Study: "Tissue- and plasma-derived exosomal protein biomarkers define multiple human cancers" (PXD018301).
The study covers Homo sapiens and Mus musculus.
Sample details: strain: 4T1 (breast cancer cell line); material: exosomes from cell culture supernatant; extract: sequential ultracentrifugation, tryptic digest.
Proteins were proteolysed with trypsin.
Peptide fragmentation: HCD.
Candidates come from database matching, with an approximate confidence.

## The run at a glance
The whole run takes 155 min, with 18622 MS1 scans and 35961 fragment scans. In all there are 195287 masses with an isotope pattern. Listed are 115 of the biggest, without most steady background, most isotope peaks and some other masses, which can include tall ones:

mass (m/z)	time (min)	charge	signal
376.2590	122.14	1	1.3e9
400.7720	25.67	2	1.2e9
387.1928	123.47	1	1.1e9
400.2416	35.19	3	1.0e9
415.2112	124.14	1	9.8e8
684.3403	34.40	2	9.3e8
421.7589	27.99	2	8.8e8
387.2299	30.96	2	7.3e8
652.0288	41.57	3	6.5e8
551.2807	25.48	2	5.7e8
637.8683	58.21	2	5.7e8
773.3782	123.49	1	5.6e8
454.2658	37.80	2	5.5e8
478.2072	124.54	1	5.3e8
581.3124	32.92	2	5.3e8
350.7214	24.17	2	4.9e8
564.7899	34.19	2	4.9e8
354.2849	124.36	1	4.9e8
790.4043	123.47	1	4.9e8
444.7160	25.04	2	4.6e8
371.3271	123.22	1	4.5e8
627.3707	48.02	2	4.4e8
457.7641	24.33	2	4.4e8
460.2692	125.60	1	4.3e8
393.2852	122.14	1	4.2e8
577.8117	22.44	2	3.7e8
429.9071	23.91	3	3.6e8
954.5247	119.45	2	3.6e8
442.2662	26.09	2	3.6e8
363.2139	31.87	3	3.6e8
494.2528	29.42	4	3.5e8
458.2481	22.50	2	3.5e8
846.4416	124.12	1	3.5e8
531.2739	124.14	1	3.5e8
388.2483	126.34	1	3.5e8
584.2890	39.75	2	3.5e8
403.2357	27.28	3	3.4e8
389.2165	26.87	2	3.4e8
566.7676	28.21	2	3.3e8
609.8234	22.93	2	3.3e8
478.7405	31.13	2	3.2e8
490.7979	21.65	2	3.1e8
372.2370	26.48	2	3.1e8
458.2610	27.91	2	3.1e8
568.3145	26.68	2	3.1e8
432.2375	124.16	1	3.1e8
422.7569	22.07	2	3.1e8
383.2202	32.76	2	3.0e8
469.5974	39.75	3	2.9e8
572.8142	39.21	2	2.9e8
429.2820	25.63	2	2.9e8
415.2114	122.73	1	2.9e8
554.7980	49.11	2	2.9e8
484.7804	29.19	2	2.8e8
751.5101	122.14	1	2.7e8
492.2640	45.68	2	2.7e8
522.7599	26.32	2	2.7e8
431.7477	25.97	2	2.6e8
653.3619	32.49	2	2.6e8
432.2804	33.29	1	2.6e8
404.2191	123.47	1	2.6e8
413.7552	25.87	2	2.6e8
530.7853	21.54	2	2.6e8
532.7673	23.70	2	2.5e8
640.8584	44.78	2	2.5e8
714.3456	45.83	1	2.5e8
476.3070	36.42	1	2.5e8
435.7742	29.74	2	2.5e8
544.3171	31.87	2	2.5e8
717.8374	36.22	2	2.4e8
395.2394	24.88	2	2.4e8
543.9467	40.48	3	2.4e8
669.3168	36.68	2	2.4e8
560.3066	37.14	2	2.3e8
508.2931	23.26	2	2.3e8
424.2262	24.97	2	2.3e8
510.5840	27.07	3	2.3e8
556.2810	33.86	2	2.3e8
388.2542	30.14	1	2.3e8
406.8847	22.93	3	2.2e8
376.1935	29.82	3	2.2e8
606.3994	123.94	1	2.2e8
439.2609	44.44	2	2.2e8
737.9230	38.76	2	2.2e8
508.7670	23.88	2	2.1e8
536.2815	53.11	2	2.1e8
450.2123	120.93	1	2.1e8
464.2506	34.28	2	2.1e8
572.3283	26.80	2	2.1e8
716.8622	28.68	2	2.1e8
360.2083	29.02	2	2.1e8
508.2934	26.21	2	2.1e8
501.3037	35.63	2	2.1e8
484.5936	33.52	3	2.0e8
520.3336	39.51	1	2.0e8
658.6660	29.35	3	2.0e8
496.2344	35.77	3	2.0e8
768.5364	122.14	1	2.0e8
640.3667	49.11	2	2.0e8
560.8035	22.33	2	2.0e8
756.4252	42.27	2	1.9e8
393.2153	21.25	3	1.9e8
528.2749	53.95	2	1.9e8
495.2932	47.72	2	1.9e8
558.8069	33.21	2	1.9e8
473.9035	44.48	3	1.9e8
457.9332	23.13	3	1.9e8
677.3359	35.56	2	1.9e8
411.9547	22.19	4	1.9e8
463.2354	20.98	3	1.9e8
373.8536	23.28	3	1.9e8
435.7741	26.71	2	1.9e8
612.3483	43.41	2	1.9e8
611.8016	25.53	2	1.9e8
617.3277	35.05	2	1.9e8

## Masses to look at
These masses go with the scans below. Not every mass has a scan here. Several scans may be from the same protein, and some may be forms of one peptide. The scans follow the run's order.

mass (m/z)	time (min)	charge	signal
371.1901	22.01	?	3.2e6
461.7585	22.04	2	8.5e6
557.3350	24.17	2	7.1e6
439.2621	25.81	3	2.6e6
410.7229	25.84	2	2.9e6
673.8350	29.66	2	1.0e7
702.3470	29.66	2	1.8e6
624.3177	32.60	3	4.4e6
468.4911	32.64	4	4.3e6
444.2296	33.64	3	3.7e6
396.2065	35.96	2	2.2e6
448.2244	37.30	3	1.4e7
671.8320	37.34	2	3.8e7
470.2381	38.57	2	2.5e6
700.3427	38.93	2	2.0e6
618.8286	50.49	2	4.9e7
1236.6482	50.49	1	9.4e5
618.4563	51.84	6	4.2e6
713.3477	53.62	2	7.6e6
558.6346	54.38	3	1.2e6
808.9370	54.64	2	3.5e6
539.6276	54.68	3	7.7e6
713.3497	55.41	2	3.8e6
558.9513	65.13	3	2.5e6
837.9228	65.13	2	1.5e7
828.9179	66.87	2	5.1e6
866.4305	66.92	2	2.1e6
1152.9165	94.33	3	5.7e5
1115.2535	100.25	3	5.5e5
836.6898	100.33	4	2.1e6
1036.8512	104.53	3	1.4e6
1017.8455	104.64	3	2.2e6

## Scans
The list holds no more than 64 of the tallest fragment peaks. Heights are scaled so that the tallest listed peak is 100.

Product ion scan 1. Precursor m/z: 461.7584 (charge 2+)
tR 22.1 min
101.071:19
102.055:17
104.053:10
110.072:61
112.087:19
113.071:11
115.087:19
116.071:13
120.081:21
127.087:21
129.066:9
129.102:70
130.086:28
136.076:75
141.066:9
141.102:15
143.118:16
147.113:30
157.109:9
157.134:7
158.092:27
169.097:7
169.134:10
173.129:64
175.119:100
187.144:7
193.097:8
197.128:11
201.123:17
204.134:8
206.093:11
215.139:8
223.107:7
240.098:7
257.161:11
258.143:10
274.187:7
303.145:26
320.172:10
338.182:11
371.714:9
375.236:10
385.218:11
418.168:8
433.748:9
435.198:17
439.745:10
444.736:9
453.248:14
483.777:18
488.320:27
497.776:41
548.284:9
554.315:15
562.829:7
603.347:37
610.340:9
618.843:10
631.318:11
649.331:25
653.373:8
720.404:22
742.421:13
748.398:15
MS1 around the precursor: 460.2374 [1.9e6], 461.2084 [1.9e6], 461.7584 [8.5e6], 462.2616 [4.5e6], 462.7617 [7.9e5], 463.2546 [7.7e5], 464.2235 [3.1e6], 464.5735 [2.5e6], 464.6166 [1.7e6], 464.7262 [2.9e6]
Likeliest peptide: YRDLTVR
Assignment confidence: probable
Fragment annotation: 175.119 [y1], 274.187 [y2], 375.236 [y3], 488.320 [y4], 603.347 [y5], 320.172 [b2], 435.198 [b3], 548.284 [b4], 649.331 [b5], 748.398 [b6], 157.109 [y1-H2O], 158.092 [y1-NH3], 257.161 [y2-NH3], 742.421 [y6-NH3], 371.714 [y6-NH3 2+], 303.145 [b2-NH3], 418.168 [b3-NH3], 631.318 [b5-H2O], 720.404 [a6], 453.248 [precursor-NH3 2+], 385.218 [int(RDL)], 112.087 [imm R-NH3], 136.076 [imm Y]

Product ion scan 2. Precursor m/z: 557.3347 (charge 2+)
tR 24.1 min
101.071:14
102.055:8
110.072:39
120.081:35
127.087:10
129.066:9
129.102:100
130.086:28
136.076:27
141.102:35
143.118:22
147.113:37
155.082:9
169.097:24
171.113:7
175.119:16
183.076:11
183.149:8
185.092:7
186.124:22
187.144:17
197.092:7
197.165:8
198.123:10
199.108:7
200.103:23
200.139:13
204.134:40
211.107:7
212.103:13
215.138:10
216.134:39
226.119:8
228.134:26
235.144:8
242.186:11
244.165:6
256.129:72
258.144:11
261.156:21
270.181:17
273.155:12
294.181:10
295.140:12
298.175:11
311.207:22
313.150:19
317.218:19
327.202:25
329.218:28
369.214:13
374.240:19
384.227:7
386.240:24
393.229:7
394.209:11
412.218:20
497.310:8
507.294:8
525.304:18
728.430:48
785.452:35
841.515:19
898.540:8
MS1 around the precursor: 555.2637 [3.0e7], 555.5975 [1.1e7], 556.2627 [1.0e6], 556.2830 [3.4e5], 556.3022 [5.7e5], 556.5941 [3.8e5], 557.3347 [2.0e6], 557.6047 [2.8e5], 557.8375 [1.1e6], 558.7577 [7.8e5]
Likeliest peptide: no reliable match

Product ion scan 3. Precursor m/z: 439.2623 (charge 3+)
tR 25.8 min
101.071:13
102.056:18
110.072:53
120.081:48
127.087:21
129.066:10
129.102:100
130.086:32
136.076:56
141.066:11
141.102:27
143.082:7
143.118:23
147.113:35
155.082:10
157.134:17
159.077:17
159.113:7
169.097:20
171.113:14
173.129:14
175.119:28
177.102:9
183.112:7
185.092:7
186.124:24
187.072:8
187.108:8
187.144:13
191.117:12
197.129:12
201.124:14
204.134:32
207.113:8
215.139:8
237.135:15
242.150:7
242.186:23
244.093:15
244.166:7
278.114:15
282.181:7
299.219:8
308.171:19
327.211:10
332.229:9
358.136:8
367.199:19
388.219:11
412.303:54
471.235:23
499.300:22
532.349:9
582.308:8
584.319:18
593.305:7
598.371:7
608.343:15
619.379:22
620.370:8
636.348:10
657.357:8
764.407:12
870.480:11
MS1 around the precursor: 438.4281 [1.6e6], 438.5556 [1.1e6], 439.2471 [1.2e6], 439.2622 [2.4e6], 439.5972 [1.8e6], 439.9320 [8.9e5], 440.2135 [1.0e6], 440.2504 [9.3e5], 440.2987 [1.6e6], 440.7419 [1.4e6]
Likeliest peptide: VHAYIISSLK[+57.0215]K
Assignment confidence: favoured
Fragment annotation: 147.113 [y1], 332.229 [y2], 532.349 [y4], 619.379 [y5], 237.135 [b2], 308.171 [b3], 471.235 [b4], 584.319 [b5], 129.102 [y1-H2O], 130.086 [y1-NH3], 110.072 [imm H], 136.076 [imm Y]

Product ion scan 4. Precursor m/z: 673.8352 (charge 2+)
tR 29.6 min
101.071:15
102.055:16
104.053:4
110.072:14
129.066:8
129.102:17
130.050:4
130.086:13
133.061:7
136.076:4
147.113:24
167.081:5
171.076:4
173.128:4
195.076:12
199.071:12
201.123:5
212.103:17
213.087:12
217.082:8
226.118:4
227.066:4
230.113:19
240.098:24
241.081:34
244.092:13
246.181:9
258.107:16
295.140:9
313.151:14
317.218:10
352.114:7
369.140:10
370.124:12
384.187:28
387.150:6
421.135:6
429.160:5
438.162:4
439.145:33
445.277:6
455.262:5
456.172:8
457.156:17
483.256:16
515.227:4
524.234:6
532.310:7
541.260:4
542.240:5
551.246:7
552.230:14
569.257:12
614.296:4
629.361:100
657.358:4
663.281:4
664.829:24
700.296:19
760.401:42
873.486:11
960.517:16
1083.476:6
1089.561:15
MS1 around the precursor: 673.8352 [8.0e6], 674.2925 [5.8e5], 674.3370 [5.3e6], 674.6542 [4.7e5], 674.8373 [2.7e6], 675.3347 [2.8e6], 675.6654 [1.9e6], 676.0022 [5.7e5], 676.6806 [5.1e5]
Likeliest peptide: QEESLMPSQAVK
Assignment confidence: secure
Fragment annotation: 147.113 [y1], 246.181 [y2], 317.218 [y3], 445.277 [y4], 532.310 [y5], 629.361 [y6], 760.401 [y7], 873.486 [y8], 960.517 [y9], 1089.561 [y10], 258.107 [b2], 387.150 [b3], 129.102 [y1-H2O], 130.086 [y1-NH3], 240.098 [b2-H2O], 241.081 [b2-NH3], 369.140 [b3-H2O], 370.124 [b3-NH3], 456.172 [b4-H2O], 457.156 [b4-NH3], 569.257 [b5-H2O], 700.296 [b6-H2O], 1083.476 [b10-H2O], 101.071 [a1], 230.113 [a2], 664.829 [precursor-H2O 2+], 173.128 [int(SL-CO)], 199.071 [int(ES-H2O)], 201.123 [int(SL)], 217.082 [int(ES)], 295.140 [int(PSQ-H2O)], 313.151 [int(PSQ)], 384.187 [int(PSQA)], 483.256 [int(PSQAV)], 102.055 [imm E], 104.053 [imm M]

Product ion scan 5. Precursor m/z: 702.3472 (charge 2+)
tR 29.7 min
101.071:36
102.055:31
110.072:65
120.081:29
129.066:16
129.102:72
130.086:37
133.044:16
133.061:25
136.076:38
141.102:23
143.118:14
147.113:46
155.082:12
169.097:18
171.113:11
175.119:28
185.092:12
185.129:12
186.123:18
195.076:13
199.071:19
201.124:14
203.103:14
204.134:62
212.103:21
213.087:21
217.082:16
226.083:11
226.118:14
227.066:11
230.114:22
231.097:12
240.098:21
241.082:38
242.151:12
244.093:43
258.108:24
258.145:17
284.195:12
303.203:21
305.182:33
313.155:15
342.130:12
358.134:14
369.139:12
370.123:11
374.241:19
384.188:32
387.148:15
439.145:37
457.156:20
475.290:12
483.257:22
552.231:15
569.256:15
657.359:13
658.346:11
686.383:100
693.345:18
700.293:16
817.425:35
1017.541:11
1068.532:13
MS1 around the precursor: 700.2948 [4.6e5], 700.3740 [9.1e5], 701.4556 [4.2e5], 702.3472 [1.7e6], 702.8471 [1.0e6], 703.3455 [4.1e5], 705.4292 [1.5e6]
Likeliest peptide: no reliable match

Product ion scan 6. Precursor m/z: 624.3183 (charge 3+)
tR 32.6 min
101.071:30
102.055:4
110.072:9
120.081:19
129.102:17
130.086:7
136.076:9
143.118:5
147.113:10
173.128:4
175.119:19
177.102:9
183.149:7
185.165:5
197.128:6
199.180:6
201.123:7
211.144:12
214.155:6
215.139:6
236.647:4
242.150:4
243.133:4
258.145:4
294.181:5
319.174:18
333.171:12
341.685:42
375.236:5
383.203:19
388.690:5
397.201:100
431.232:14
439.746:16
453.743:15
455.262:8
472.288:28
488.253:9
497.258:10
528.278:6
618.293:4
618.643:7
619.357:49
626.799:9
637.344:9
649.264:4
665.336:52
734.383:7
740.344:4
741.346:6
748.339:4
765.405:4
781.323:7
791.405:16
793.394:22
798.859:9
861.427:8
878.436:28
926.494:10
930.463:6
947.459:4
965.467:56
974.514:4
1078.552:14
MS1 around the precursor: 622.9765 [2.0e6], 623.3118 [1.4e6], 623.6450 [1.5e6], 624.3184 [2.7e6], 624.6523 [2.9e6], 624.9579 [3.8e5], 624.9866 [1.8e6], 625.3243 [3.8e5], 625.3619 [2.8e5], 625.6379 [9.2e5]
Likeliest peptide: IEREHQISSGDFPSLR
Assignment confidence: secure
Fragment annotation: 175.119 [y1], 375.236 [y3], 472.288 [y4], 236.647 [y4 2+], 619.357 [y5], 734.383 [y6], 791.405 [y7], 878.436 [y8], 965.467 [y9], 1078.552 [y10], 243.133 [b2], 528.278 [b4], 665.336 [b5], 333.171 [b5 2+], 793.394 [b6], 397.201 [b6 2+], 453.743 [b7 2+], 497.258 [b8 2+], 626.799 [b11 2+], 455.262 [y4-NH3], 947.459 [y9-H2O], 388.690 [b6-NH3 2+], 488.253 [b8-H2O 2+], 740.344 [b13-NH3 2+], 215.139 [a2], 637.344 [a5], 765.405 [a6], 618.643 [precursor-NH3 3+], 173.128 [int(IS-CO)], 201.123 [int(IS)], 214.155 [int(QI-CO)], 242.150 [int(QI)], 101.071 [imm Q], 102.055 [imm E], 110.072 [imm H], 120.081 [imm F]

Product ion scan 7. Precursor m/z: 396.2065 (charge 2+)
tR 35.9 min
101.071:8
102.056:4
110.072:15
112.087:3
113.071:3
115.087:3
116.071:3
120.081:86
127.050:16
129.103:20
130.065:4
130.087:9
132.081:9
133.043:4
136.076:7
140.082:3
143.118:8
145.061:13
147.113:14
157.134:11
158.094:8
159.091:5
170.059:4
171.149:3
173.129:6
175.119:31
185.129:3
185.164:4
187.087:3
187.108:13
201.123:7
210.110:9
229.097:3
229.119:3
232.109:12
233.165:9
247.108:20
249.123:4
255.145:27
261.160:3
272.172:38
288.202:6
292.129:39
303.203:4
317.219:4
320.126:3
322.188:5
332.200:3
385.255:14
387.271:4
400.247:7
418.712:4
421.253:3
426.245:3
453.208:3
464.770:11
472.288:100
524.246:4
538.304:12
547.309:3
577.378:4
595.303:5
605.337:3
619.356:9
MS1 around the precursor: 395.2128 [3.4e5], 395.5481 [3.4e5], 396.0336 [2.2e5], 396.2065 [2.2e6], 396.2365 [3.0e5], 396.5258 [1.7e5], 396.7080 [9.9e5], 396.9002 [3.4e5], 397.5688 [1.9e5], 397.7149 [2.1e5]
Relative to scan 6, the neutral mass is about 1079.53 Da lighter. Recurring here: scan 6's y1, y4 and y5.
Likeliest peptide: GDFPSLR
Assignment confidence: favoured
Fragment annotation: 175.119 [y1], 288.202 [y2], 472.288 [y4], 619.356 [y5], 320.126 [b3], 158.094 [y1-NH3], 145.061 [a2], 292.129 [a3], 173.129 [int(SL-CO)], 201.123 [int(SL)], 112.087 [imm R-NH3], 120.081 [imm F]

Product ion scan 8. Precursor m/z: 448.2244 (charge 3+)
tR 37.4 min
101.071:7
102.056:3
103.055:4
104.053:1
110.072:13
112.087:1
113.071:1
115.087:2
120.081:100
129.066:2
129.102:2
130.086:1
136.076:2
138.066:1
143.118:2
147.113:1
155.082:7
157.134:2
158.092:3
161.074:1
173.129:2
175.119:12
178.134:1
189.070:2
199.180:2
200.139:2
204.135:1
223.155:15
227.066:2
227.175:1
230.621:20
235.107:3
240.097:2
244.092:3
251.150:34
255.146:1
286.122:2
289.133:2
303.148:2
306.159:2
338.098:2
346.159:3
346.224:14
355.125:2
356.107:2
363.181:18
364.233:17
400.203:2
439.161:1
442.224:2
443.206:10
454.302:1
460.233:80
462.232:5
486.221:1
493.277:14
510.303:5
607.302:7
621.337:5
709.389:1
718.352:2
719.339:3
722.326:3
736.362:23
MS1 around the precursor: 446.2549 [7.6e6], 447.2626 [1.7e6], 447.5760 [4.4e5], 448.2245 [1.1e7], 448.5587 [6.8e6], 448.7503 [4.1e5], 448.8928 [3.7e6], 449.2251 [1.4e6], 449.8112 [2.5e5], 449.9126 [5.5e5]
Likeliest peptide: HLIEQDFPGMR
Assignment confidence: secure
Fragment annotation: 175.119 [y1], 306.159 [y2], 363.181 [y3], 460.233 [y4], 230.621 [y4 2+], 607.302 [y5], 722.326 [y6], 251.150 [b2], 364.233 [b3], 493.277 [b4], 621.337 [b5], 736.362 [b6], 442.224 [b7 2+], 158.092 [y1-NH3], 289.133 [y2-NH3], 443.206 [y4-NH3], 346.224 [b3-H2O], 718.352 [b6-H2O], 719.339 [b6-NH3], 223.155 [a2], 155.082 [int(PG)], 161.074 [int(GM-CO)], 189.070 [int(GM)], 199.180 [int(LI-CO)], 227.175 [int(LI)], 244.092 [int(QD)], 286.122 [int(PGM)], 486.221 [int(IEQD)], 101.071 [imm Q], 102.056 [imm E], 104.053 [imm M], 110.072 [imm H], 112.087 [imm R-NH3], 120.081 [imm F]

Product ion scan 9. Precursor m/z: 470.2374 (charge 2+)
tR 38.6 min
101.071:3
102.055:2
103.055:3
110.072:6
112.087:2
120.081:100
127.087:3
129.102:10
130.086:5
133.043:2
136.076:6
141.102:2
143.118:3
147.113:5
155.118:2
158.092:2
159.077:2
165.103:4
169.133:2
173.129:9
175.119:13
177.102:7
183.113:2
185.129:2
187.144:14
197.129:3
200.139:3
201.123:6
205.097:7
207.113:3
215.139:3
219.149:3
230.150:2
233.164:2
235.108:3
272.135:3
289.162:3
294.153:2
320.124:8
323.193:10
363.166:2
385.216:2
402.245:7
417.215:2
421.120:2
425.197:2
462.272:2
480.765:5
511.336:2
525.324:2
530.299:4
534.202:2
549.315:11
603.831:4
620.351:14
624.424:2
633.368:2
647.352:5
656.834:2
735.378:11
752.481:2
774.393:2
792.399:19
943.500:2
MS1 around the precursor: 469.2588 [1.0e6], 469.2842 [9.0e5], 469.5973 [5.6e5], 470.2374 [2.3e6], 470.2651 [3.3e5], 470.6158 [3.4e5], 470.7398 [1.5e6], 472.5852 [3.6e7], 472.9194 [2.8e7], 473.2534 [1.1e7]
Likeliest peptide: FGN[+0.9840]AFLNR
Assignment confidence: secure
Fragment annotation: 175.119 [y1], 289.162 [y2], 402.245 [y3], 549.315 [y4], 620.351 [y5], 735.378 [y6], 792.399 [y7], 205.097 [b2], 320.124 [b3], 158.092 [y1-NH3], 272.135 [y2-NH3], 385.216 [y3-NH3], 177.102 [a2], 112.087 [imm R-NH3], 120.081 [imm F]

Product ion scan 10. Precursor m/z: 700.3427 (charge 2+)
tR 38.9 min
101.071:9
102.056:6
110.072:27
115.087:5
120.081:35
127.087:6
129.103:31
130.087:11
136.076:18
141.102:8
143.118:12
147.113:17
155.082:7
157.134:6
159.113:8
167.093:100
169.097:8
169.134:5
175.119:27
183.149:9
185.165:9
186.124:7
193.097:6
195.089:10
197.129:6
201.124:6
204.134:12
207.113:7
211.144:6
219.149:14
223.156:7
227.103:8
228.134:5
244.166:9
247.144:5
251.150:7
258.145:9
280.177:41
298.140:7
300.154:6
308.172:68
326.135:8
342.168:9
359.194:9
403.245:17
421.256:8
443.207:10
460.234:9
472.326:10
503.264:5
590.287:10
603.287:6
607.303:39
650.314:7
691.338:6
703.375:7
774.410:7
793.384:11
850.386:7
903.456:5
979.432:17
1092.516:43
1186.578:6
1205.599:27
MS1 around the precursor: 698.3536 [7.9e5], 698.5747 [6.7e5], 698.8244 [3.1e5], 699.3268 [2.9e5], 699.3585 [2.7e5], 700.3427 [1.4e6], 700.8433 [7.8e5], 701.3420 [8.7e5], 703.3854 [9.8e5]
Against scan 8, this peptide measures about 57.02 Da heavier. The peaks in common include scan 8's y1, y4 and y5. Moved by the same mass: scan 8's b2 to 308.172, b3 to 421.256, b6 to 793.384.
Likeliest peptide: H[+57.0215]LIEQDFPGMR
Assignment confidence: favoured
Runners-up: [+57.0215]-HLIEQDFPGMR [outside chance]
Same sequence; the site is what is uncertain.
Fragment annotation (top candidate): 175.119 [y1], 460.234 [y4], 607.303 [y5], 850.386 [y7], 979.432 [y8], 1092.516 [y9], 1205.599 [y10], 308.172 [b2], 421.256 [b3], 793.384 [b6], 443.207 [y4-NH3], 403.245 [b3-H2O], 167.093 [a1], 280.177 [a2], 691.338 [precursor-H2O 2+], 127.087 [int(PG-CO)], 155.082 [int(PG)], 101.071 [imm Q], 102.056 [imm E], 110.072 [imm H], 120.081 [imm F]

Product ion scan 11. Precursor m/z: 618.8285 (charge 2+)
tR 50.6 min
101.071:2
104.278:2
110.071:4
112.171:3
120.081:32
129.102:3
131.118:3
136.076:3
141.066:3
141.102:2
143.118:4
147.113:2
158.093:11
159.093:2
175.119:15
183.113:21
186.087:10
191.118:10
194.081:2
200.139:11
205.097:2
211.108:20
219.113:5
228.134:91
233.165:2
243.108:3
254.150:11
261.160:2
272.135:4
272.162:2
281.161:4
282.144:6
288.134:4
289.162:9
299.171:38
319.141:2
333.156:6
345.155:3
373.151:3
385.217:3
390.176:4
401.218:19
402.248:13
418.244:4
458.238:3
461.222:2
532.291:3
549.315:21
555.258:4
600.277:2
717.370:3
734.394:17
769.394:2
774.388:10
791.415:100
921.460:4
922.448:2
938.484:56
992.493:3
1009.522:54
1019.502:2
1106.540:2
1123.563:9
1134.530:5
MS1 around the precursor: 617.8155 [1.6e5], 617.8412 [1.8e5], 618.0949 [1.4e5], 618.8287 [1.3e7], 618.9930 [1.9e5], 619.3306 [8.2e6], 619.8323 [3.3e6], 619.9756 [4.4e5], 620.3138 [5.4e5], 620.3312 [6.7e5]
Compared with scan 9, the neutral mass is about 297.18 Da heavier. The peaks in common include scan 9's y1, y2, y3 and y4.
Likeliest peptide: LNAFGNAFLNR
Assignment confidence: secure
Fragment annotation: 175.119 [y1], 289.162 [y2], 402.248 [y3], 549.315 [y4], 734.394 [y6], 791.415 [y7], 938.484 [y8], 1009.522 [y9], 1123.563 [y10], 228.134 [b2], 299.171 [b3], 158.093 [y1-NH3], 272.135 [y2-NH3], 385.217 [y3-NH3], 532.291 [y4-NH3], 717.370 [y6-NH3], 774.388 [y7-NH3], 921.460 [y8-NH3], 992.493 [y9-NH3], 1106.540 [y10-NH3], 211.108 [b2-NH3], 281.161 [b3-H2O], 282.144 [b3-NH3], 600.277 [b6-NH3], 200.139 [a2], 186.087 [int(NA)], 191.118 [int(AF-CO)], 205.097 [int(FG)], 219.113 [int(AF)], 233.165 [int(FL-CO)], 243.108 [int(GNA)], 261.160 [int(FL)], 319.141 [int(FGN)], 333.156 [int(NAF)], 390.176 [int(NAFG)], 120.081 [imm F]

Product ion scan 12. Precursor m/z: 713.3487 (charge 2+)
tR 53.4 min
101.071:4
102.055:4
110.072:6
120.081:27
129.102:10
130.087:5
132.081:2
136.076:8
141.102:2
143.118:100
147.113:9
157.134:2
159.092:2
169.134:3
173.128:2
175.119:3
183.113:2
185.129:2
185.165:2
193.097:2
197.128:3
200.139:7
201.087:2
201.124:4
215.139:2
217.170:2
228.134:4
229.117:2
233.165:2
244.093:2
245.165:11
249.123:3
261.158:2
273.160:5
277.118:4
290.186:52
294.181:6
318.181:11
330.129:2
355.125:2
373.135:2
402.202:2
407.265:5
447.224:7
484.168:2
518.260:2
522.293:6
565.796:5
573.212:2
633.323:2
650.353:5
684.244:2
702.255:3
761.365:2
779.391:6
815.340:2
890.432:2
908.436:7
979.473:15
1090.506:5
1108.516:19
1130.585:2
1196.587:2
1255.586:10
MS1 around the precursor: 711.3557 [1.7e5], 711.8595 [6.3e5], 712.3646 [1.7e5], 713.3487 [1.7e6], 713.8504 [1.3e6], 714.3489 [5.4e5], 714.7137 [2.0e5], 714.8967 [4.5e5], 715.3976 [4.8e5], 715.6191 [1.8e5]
Likeliest peptide: [+57.0215]-LFEAEEQDLFK
Assignment confidence: probable
Fragment annotation: 147.113 [y1], 294.181 [y2], 407.265 [y3], 522.293 [y4], 650.353 [y5], 779.391 [y6], 908.436 [y7], 979.473 [y8], 1108.516 [y9], 1255.586 [y10], 318.181 [b2], 447.224 [b3], 518.260 [b4], 129.102 [y1-H2O], 130.087 [y1-NH3], 633.323 [y5-NH3], 890.432 [y7-H2O], 1090.506 [y9-H2O], 143.118 [a1], 290.186 [a2], 201.087 [int(EA)], 201.124 [int(DL-CO)], 229.117 [int(DL)], 233.165 [int(LF-CO)], 244.093 [int(QD)], 249.123 [int(FE-CO)], 261.158 [int(LF)], 277.118 [int(FE)], 330.129 [int(EAE)], 355.125 [int(EQD-H2O)], 373.135 [int(EQD)], 101.071 [imm Q], 102.055 [imm E], 120.081 [imm F]

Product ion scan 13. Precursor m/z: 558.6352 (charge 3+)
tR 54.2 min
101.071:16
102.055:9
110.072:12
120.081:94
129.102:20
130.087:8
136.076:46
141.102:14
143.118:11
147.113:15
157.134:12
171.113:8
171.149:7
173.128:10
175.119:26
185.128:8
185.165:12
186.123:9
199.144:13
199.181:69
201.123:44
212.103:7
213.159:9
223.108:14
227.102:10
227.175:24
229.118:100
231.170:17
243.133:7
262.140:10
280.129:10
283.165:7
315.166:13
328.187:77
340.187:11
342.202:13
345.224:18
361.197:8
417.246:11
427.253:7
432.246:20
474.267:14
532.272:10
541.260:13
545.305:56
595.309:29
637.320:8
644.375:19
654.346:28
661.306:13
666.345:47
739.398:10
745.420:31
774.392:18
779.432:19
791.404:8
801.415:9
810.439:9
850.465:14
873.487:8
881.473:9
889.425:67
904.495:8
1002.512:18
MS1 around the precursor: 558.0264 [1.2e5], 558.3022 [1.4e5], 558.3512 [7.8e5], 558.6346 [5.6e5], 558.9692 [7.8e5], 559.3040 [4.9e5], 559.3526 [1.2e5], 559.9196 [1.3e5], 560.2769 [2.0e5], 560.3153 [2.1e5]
Likeliest peptide: [+57.0215]-KEPELFQTVAEGLR
Assignment confidence: uncertain
Runners-up: K[+57.0215]EPELFQTVAEGLR [outside chance]; KE[+57.0215]PELFQTVAEGLR [outside chance]
Same sequence; the site is what is uncertain.
Fragment annotation (top candidate): 175.119 [y1], 345.224 [y3], 474.267 [y4], 545.305 [y5], 644.375 [y6], 745.420 [y7], 873.487 [y8], 186.123 [b1], 315.166 [b2], 541.260 [b4], 654.346 [b5], 801.415 [b6], 637.320 [b5-NH3], 340.187 [int(PEL)], 101.071 [imm Q], 102.055 [imm E], 120.081 [imm F]

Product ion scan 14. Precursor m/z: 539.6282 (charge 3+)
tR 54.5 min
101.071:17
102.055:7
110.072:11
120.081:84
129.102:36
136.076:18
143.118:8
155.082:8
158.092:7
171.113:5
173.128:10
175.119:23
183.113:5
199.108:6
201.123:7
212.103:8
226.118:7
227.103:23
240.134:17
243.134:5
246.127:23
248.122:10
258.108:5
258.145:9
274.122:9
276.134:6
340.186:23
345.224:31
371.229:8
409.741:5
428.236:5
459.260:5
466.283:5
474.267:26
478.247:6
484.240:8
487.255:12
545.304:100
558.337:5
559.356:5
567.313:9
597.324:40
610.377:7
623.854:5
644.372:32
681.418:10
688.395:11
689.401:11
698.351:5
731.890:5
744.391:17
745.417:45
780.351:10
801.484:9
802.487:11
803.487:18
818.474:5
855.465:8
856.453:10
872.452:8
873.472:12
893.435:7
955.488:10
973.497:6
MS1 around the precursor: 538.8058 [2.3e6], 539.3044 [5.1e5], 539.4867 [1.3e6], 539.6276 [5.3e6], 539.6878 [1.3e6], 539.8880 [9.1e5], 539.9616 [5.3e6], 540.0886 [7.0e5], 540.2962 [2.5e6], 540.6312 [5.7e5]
Likeliest peptide: KEPELFQTVAEGLR
Assignment confidence: secure
Fragment annotation: 175.119 [y1], 345.224 [y3], 474.267 [y4], 545.304 [y5], 644.372 [y6], 745.417 [y7], 873.472 [y8], 258.145 [b2], 484.240 [b4], 597.324 [b5], 744.391 [b6], 872.452 [b7], 973.497 [b8], 487.255 [b8 2+], 158.092 [y1-NH3], 855.465 [y8-H2O], 856.453 [y8-NH3], 428.236 [y8-H2O 2+], 240.134 [b2-H2O], 955.488 [b8-H2O], 478.247 [b8-H2O 2+], 143.118 [int(VA-CO)], 171.113 [int(VA)], 173.128 [int(TV-CO)], 183.113 [int(TV-H2O)], 199.108 [int(EP-CO)], 201.123 [int(TV)], 227.103 [int(EP)], 243.134 [int(EL)], 258.108 [int(AEG)], 276.134 [int(FQ)], 340.186 [int(PEL)], 101.071 [imm Q], 102.055 [imm E], 120.081 [imm F]

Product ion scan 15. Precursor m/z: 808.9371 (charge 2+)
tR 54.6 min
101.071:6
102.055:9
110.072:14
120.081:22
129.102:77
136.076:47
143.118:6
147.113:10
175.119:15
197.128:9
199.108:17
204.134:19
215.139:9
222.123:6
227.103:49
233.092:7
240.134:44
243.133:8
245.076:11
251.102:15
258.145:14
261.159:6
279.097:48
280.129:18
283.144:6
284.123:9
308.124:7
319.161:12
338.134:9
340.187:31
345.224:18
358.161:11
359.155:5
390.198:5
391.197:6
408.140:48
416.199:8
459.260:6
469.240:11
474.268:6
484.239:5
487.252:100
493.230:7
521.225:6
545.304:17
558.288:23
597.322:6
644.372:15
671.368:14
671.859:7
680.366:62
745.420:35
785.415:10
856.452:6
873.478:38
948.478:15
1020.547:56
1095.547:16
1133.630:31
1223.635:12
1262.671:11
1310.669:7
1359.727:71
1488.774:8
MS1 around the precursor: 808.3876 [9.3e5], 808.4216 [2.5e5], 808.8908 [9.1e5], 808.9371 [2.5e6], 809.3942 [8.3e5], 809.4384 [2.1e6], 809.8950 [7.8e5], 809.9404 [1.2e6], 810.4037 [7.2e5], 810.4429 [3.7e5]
The same neutral mass as scan 14, at another charge and at about the same time. Recurring here: that scan's b8 2+, y1, y3, y4, y5, y6, y7 and y8.
Likeliest peptide: KEPELFQTVAEGLR
Assignment confidence: secure
Fragment annotation: 175.119 [y1], 345.224 [y3], 474.268 [y4], 545.304 [y5], 644.372 [y6], 745.420 [y7], 873.478 [y8], 1020.547 [y9], 1133.630 [y10], 1262.671 [y11], 1359.727 [y12], 680.366 [y12 2+], 1488.774 [y13], 258.145 [b2], 484.239 [b4], 597.322 [b5], 487.252 [b8 2+], 856.452 [y8-NH3], 671.859 [y12-NH3 2+], 240.134 [b2-H2O], 199.108 [int(EP-CO)], 215.139 [int(EL-CO)], 227.103 [int(EP)], 243.133 [int(EL)], 261.159 [int(LF)], 340.187 [int(PEL)], 101.071 [imm Q], 102.055 [imm E], 120.081 [imm F]

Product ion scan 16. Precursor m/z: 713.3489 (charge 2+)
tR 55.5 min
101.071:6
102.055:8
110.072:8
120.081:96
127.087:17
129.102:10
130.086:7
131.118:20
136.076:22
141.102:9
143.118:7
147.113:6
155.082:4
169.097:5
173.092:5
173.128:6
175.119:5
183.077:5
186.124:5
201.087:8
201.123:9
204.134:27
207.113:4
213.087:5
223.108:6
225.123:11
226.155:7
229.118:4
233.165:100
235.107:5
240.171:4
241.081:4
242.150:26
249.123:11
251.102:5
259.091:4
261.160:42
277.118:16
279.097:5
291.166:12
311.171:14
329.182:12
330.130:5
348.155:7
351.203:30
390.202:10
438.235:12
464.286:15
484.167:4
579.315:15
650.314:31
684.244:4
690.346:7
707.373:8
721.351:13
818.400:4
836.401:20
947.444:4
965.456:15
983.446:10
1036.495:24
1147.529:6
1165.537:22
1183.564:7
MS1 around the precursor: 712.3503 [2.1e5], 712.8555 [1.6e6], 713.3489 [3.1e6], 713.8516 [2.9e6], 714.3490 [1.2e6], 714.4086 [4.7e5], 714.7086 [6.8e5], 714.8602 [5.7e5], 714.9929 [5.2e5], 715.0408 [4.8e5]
Likeliest peptide: no reliable match

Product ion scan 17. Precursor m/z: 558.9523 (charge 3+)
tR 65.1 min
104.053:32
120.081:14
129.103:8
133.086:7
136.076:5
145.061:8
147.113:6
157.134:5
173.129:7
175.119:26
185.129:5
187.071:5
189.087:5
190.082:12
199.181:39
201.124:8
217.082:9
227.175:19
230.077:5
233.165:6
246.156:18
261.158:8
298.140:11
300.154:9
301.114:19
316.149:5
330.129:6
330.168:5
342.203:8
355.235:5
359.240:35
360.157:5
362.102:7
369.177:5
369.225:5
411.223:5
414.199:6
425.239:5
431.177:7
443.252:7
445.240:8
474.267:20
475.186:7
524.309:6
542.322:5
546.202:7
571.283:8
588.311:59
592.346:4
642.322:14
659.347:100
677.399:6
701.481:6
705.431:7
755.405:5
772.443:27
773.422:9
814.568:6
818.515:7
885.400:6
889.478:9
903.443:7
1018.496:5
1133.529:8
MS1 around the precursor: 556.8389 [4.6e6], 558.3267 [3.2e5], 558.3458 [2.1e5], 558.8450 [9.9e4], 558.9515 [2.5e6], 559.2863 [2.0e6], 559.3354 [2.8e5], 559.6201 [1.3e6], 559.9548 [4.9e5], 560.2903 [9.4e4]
Likeliest peptide: LLDTVDDMLANDIAR
Assignment confidence: secure
Fragment annotation: 175.119 [y1], 246.156 [y2], 359.240 [y3], 474.267 [y4], 588.311 [y5], 659.347 [y6], 1018.496 [y9], 1133.529 [y10], 227.175 [b2], 342.203 [b3], 443.252 [b4], 542.322 [b5], 571.283 [y5-NH3], 642.322 [y6-NH3], 755.405 [y7-NH3], 425.239 [b4-H2O], 524.309 [b5-H2O], 885.400 [b8-H2O], 199.181 [a2], 157.134 [int(LA-CO)], 173.129 [int(TV-CO)], 185.129 [int(LA)], 189.087 [int(DT-CO)], 201.124 [int(TV)], 217.082 [int(DT)], 230.077 [int(ND)], 298.140 [int(DTV-H2O)], 301.114 [int(AND)], 316.149 [int(DTV)], 330.129 [int(VDD)], 330.168 [int(LDT)], 360.157 [int(DML)], 362.102 [int(DDM)], 414.199 [int(LAND)], 431.177 [int(DTVD)], 475.186 [int(DDML)], 104.053 [imm M]
Probably mixed in: DALLLIFANK [z=2] - 147.113 [y1], 187.071 [b2], 261.158 [y2], 300.154 [b3], 592.346 [y5], 705.431 [y6], 818.515 [y7]

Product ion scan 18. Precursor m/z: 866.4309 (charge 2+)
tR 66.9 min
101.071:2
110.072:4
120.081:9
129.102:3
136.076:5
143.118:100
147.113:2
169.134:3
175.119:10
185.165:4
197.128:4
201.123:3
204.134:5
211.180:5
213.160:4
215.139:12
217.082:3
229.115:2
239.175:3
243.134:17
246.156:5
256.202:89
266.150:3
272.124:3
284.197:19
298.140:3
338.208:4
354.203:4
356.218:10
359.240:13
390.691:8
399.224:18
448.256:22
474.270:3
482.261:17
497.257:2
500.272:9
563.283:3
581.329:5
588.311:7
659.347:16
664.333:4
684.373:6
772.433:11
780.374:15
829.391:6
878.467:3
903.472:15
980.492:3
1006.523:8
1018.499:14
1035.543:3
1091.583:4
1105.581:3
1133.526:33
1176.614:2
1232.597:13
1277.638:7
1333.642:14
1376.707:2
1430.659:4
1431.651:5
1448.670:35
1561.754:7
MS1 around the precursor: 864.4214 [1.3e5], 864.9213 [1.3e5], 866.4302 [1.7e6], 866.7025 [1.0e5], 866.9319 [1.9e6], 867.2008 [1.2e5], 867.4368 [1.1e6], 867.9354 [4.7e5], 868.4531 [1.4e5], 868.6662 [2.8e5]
Compared with scan 17, this peptide measures about 57.01 Da heavier. The peaks in common include scan 17's y1, y2, y3, y4, y5, y6, y9 and y10. Moved by the same mass: scan 17's b3 to 399.224, b4 to 500.272.
Likeliest peptide: [+57.0215]-LLDTVDDMLANDIAR
Assignment confidence: favoured
Fragment annotation: 175.119 [y1], 246.156 [y2], 359.240 [y3], 474.270 [y4], 588.311 [y5], 659.347 [y6], 772.433 [y7], 903.472 [y8], 1018.499 [y9], 1133.526 [y10], 1232.597 [y11], 1333.642 [y12], 1448.670 [y13], 1561.754 [y14], 284.197 [b2], 399.224 [b3], 500.272 [b4], 829.391 [b7], 1430.659 [y13-H2O], 1431.651 [y13-NH3], 482.261 [b4-H2O], 581.329 [b5-H2O], 143.118 [a1], 256.202 [a2], 201.123 [int(TV)], 217.082 [int(DT)]

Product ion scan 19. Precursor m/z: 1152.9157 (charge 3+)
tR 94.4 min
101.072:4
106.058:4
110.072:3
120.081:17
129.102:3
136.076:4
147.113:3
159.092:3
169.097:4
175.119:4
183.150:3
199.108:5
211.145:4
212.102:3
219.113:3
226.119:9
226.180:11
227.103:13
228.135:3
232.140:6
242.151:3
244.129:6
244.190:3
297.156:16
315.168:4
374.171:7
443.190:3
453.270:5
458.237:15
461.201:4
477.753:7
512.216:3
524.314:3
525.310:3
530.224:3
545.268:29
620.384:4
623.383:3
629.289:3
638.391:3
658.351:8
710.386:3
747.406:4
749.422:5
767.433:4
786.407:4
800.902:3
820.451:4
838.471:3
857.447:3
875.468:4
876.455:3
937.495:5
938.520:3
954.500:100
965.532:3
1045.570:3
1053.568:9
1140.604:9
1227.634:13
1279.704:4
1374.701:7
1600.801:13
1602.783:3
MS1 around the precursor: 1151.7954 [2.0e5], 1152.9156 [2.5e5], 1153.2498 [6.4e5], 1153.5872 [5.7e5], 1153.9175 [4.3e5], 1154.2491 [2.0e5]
Likeliest peptide: AATAPLLEAVDNLSAFASNPEFSSVPAQISPEGR
Assignment confidence: secure
Fragment annotation: 175.119 [y1], 232.140 [y2], 458.237 [y4], 545.268 [y5], 658.351 [y6], 786.407 [y7], 857.447 [y8], 954.500 [y9], 477.753 [y9 2+], 1053.568 [y10], 1140.604 [y11], 1227.634 [y12], 1374.701 [y13], 1600.801 [y15], 800.902 [y15 2+], 244.129 [b3], 315.168 [b4], 638.391 [b7], 767.433 [b8], 838.471 [b9], 226.119 [b3-H2O], 297.156 [b4-H2O], 620.384 [b7-H2O], 749.422 [b8-H2O], 820.451 [b9-H2O], 169.097 [int(AP)], 183.150 [int(PL-CO)], 199.108 [int(PE-CO)], 211.145 [int(PL)], 212.102 [int(NP)], 219.113 [int(AF)], 227.103 [int(PE)], 228.135 [int(NL)], 242.151 [int(QI)], 374.171 [int(PEF)], 453.270 [int(PLLE)], 461.201 [int(PEFS)], 101.072 [imm Q], 120.081 [imm F]

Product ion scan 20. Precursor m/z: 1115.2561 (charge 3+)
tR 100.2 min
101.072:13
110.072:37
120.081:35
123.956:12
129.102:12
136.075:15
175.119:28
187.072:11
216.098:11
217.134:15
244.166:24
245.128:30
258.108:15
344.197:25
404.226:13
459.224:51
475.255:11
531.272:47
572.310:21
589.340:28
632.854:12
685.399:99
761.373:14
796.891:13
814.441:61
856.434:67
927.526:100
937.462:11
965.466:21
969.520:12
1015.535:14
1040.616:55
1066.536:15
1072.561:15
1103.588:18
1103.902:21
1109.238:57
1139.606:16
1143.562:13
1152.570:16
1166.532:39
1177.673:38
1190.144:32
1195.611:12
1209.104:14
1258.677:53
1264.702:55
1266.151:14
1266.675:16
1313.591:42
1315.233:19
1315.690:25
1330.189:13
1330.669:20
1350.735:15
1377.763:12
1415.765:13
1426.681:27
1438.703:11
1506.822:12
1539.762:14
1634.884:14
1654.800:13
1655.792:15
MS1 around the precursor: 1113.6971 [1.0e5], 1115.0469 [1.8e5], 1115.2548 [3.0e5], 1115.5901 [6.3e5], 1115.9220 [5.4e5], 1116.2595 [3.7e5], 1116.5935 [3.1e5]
Likeliest peptide: EGISQEALHTQMLTAVQEISHLIEPLASAAR
Assignment confidence: probable
Fragment annotation: 175.119 [y1], 404.226 [y4], 475.255 [y5], 685.399 [y7], 814.441 [y8], 927.526 [y9], 1040.616 [y10], 1177.673 [y11], 589.340 [y11 2+], 1264.702 [y12], 632.854 [y12 2+], 1506.822 [y14], 1634.884 [y15], 1139.606 [y21 2+], 1190.144 [y22 2+], 1258.677 [y23 2+], 1315.233 [y24 2+], 1350.735 [y25 2+], 1015.535 [y28 3+], 187.072 [b2], 965.466 [b9], 1066.536 [b10], 1438.703 [b13], 1539.762 [b14], 1152.570 [b21 2+], 1209.104 [b22 2+], 1330.189 [b24 2+], 761.373 [b14-H2O 2+], 796.891 [b15-H2O 2+], 1143.562 [b21-H2O 2+], 1109.238 [precursor-H2O 3+], 216.098 [int(SQ)], 258.108 [int(QE)], 101.072 [imm Q], 110.072 [imm H]

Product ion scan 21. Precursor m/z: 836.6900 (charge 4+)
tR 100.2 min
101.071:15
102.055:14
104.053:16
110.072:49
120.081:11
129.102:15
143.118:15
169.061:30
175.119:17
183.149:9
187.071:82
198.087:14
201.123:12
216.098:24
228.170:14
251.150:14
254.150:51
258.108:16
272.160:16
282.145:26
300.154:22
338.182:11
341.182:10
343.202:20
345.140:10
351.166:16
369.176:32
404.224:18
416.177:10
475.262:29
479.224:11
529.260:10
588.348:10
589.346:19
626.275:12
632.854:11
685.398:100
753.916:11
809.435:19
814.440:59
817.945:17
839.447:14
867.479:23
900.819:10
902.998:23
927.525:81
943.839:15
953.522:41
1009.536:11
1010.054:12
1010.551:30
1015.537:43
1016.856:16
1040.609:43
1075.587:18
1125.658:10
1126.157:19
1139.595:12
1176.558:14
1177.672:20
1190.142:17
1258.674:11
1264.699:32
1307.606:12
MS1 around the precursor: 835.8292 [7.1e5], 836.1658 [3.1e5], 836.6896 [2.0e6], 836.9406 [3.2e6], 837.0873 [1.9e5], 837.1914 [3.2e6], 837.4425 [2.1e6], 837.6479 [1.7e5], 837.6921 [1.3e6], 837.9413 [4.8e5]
Same neutral mass as scan 20, at another charge and at about the same time. Recurring here: that scan's y9, y10, y11, y12, y12 2+, y22 2+, y23 2+ and y28 3+.
Likeliest peptide: EGISQEALHTQMLTAVQEISHLIEPLASAAR
Assignment confidence: secure
Fragment annotation: 175.119 [y1], 404.224 [y4], 475.262 [y5], 588.348 [y6], 685.398 [y7], 343.202 [y7 2+], 814.440 [y8], 927.525 [y9], 1040.609 [y10], 1177.672 [y11], 1264.699 [y12], 632.854 [y12 2+], 753.916 [y14 2+], 817.945 [y15 2+], 867.479 [y16 2+], 902.998 [y17 2+], 953.522 [y18 2+], 1075.587 [y20 2+], 1190.142 [y22 2+], 1258.674 [y23 2+], 839.447 [y23 3+], 900.819 [y25 3+], 943.839 [y26 3+], 1015.537 [y28 3+], 187.071 [b2], 300.154 [b3], 809.435 [y15-NH3 2+], 169.061 [b2-H2O], 282.145 [b3-H2O], 369.176 [b4-H2O], 626.275 [b6-H2O], 1176.558 [b11-H2O], 1307.606 [b12-H2O], 102.055 [a1], 272.160 [a3], 198.087 [int(SQ-H2O)], 201.123 [int(IS)], 216.098 [int(SQ)], 251.150 [int(LH)], 258.108 [int(QE)], 338.182 [int(ISH)], 345.140 [int(SQE)], 416.177 [int(SQEA)], 101.071 [imm Q], 104.053 [imm M], 110.072 [imm H]

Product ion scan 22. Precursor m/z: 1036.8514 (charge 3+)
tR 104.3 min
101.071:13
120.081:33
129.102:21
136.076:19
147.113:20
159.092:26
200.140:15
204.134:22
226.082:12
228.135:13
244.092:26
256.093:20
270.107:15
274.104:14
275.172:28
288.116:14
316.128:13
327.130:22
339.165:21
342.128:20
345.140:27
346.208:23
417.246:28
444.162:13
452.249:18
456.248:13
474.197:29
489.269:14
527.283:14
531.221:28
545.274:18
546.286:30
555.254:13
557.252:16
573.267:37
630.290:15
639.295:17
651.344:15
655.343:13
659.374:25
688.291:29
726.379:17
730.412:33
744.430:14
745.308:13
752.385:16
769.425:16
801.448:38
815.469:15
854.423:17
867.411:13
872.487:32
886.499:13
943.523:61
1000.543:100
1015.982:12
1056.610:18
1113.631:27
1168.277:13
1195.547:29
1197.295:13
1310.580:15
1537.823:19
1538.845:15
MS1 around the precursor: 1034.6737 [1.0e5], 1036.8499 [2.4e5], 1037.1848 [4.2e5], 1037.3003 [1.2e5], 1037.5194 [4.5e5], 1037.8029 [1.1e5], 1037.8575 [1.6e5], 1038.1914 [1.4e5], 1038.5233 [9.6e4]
Likeliest peptide: unassigned

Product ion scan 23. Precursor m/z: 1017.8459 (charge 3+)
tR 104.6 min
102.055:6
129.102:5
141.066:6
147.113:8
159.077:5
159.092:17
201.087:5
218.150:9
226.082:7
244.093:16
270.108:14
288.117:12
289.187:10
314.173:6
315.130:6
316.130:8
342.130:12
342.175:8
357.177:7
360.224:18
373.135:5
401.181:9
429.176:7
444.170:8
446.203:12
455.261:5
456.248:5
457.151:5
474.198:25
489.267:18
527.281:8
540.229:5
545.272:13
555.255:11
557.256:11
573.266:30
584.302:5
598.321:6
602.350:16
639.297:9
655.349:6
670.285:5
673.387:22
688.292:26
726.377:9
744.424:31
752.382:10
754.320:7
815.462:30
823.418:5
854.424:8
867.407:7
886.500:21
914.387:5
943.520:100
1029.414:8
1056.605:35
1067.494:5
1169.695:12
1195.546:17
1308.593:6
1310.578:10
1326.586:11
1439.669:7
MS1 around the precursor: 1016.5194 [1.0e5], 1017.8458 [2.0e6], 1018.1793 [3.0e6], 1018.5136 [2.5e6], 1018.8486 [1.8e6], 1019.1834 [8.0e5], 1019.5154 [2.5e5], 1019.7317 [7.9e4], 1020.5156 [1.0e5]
Likeliest peptide: GTEWVDPEDPTVIAENELLGAAAAIEAAAK
Assignment confidence: secure
Fragment annotation: 147.113 [y1], 218.150 [y2], 289.187 [y3], 360.224 [y4], 489.267 [y5], 602.350 [y6], 673.387 [y7], 744.424 [y8], 815.462 [y9], 886.500 [y10], 943.520 [y11], 1056.605 [y12], 1169.695 [y13], 159.077 [b2], 288.117 [b3], 474.198 [b4], 573.266 [b5], 688.292 [b6], 914.387 [b8], 1029.414 [b9], 1326.586 [b12], 1439.669 [b13], 129.102 [y1-H2O], 141.066 [b2-H2O], 270.108 [b3-H2O], 555.255 [b5-H2O], 670.285 [b6-H2O], 446.203 [a4], 545.272 [a5], 201.087 [int(AE)], 226.082 [int(EN-H2O)], 244.093 [int(EN)], 314.173 [int(IAE)], 315.130 [int(AEN)], 316.130 [int(EW)], 342.130 [int(DPE)], 357.177 [int(NEL)], 373.135 [int(ENE)], 401.181 [int(WVD)], 444.170 [int(AENE)], 540.229 [int(PEDPT)], 639.297 [int(PEDPTV)], 102.055 [imm E], 159.092 [imm W]

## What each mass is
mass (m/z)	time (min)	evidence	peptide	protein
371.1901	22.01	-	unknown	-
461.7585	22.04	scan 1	YRDLTVR	-
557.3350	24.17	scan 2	unknown	-
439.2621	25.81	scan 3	VHAYIISSLK[+57.0215]K (uncertain)	Ehd1 (or a close relative), if the peptide is right
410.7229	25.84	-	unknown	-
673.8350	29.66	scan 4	QEESLMPSQAVK	Ehd1
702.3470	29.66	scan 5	unknown	-
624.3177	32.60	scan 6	IEREHQISSGDFPSLR	Ehd1
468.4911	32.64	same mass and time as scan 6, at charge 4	IEREHQISSGDFPSLR	Ehd1
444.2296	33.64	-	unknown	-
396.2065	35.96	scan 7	GDFPSLR (uncertain)	Ehd1 (or a close relative), if the peptide is right
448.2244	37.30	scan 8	HLIEQDFPGMR	Ehd1
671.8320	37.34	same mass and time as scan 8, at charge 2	HLIEQDFPGMR	Ehd1
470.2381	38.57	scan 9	FGN[+0.9840]AFLNR	Ehd1 (or a close relative)
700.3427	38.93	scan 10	H[+57.0215]LIEQDFPGMR (site uncertain)	Ehd1
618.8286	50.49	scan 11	LNAFGNAFLNR	Ehd1 (or a close relative)
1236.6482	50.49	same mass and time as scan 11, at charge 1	LNAFGNAFLNR	Ehd1 (or a close relative)
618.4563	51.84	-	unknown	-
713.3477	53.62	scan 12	[+57.0215]-LFEAEEQDLFK	Ehd1
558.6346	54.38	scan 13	[+57.0215]-KEPELFQTVAEGLR (site uncertain)	Ehd1
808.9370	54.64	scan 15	KEPELFQTVAEGLR	Ehd1
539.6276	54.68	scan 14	KEPELFQTVAEGLR	Ehd1
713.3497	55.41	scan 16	unknown	-
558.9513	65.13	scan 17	LLDTVDDMLANDIAR	Ehd1
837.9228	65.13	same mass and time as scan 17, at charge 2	LLDTVDDMLANDIAR	Ehd1
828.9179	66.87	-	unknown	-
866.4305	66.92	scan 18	[+57.0215]-LLDTVDDMLANDIAR (uncertain)	Ehd1, if the peptide is right
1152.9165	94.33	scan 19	AATAPLLEAVDNLSAFASNPEFSSVPAQISPEGR	Tln1
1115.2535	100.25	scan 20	EGISQEALHTQMLTAVQEISHLIEPLASAAR	Tln1
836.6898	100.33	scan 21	EGISQEALHTQMLTAVQEISHLIEPLASAAR	Tln1
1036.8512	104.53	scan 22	unknown	-
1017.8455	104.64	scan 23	GTEWVDPEDPTVIAENELLGAAAAIEAAAK	Tln1

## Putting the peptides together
- Scans 4, 6, 8, 9, 10, 11, 12, 13, 14, 15 and 17: 8 peptides of EH domain-containing protein 1 (Ehd1, Q9WVK4). These scans cover residues 13-26, 77-87, 125-135, 270-280, 342-357, 378-392 and 399-410 of its 534 residues. 2 of the peptides could also come from a close relative. Scans 3, 7 and 18 may belong here too.
- Scans 19, 20, 21 and 23: 3 peptides of Talin-1 (Tln1, P26039). These scans cover residues 1560-1593, 1691-1721 and 2292-2321 of its 2541 residues.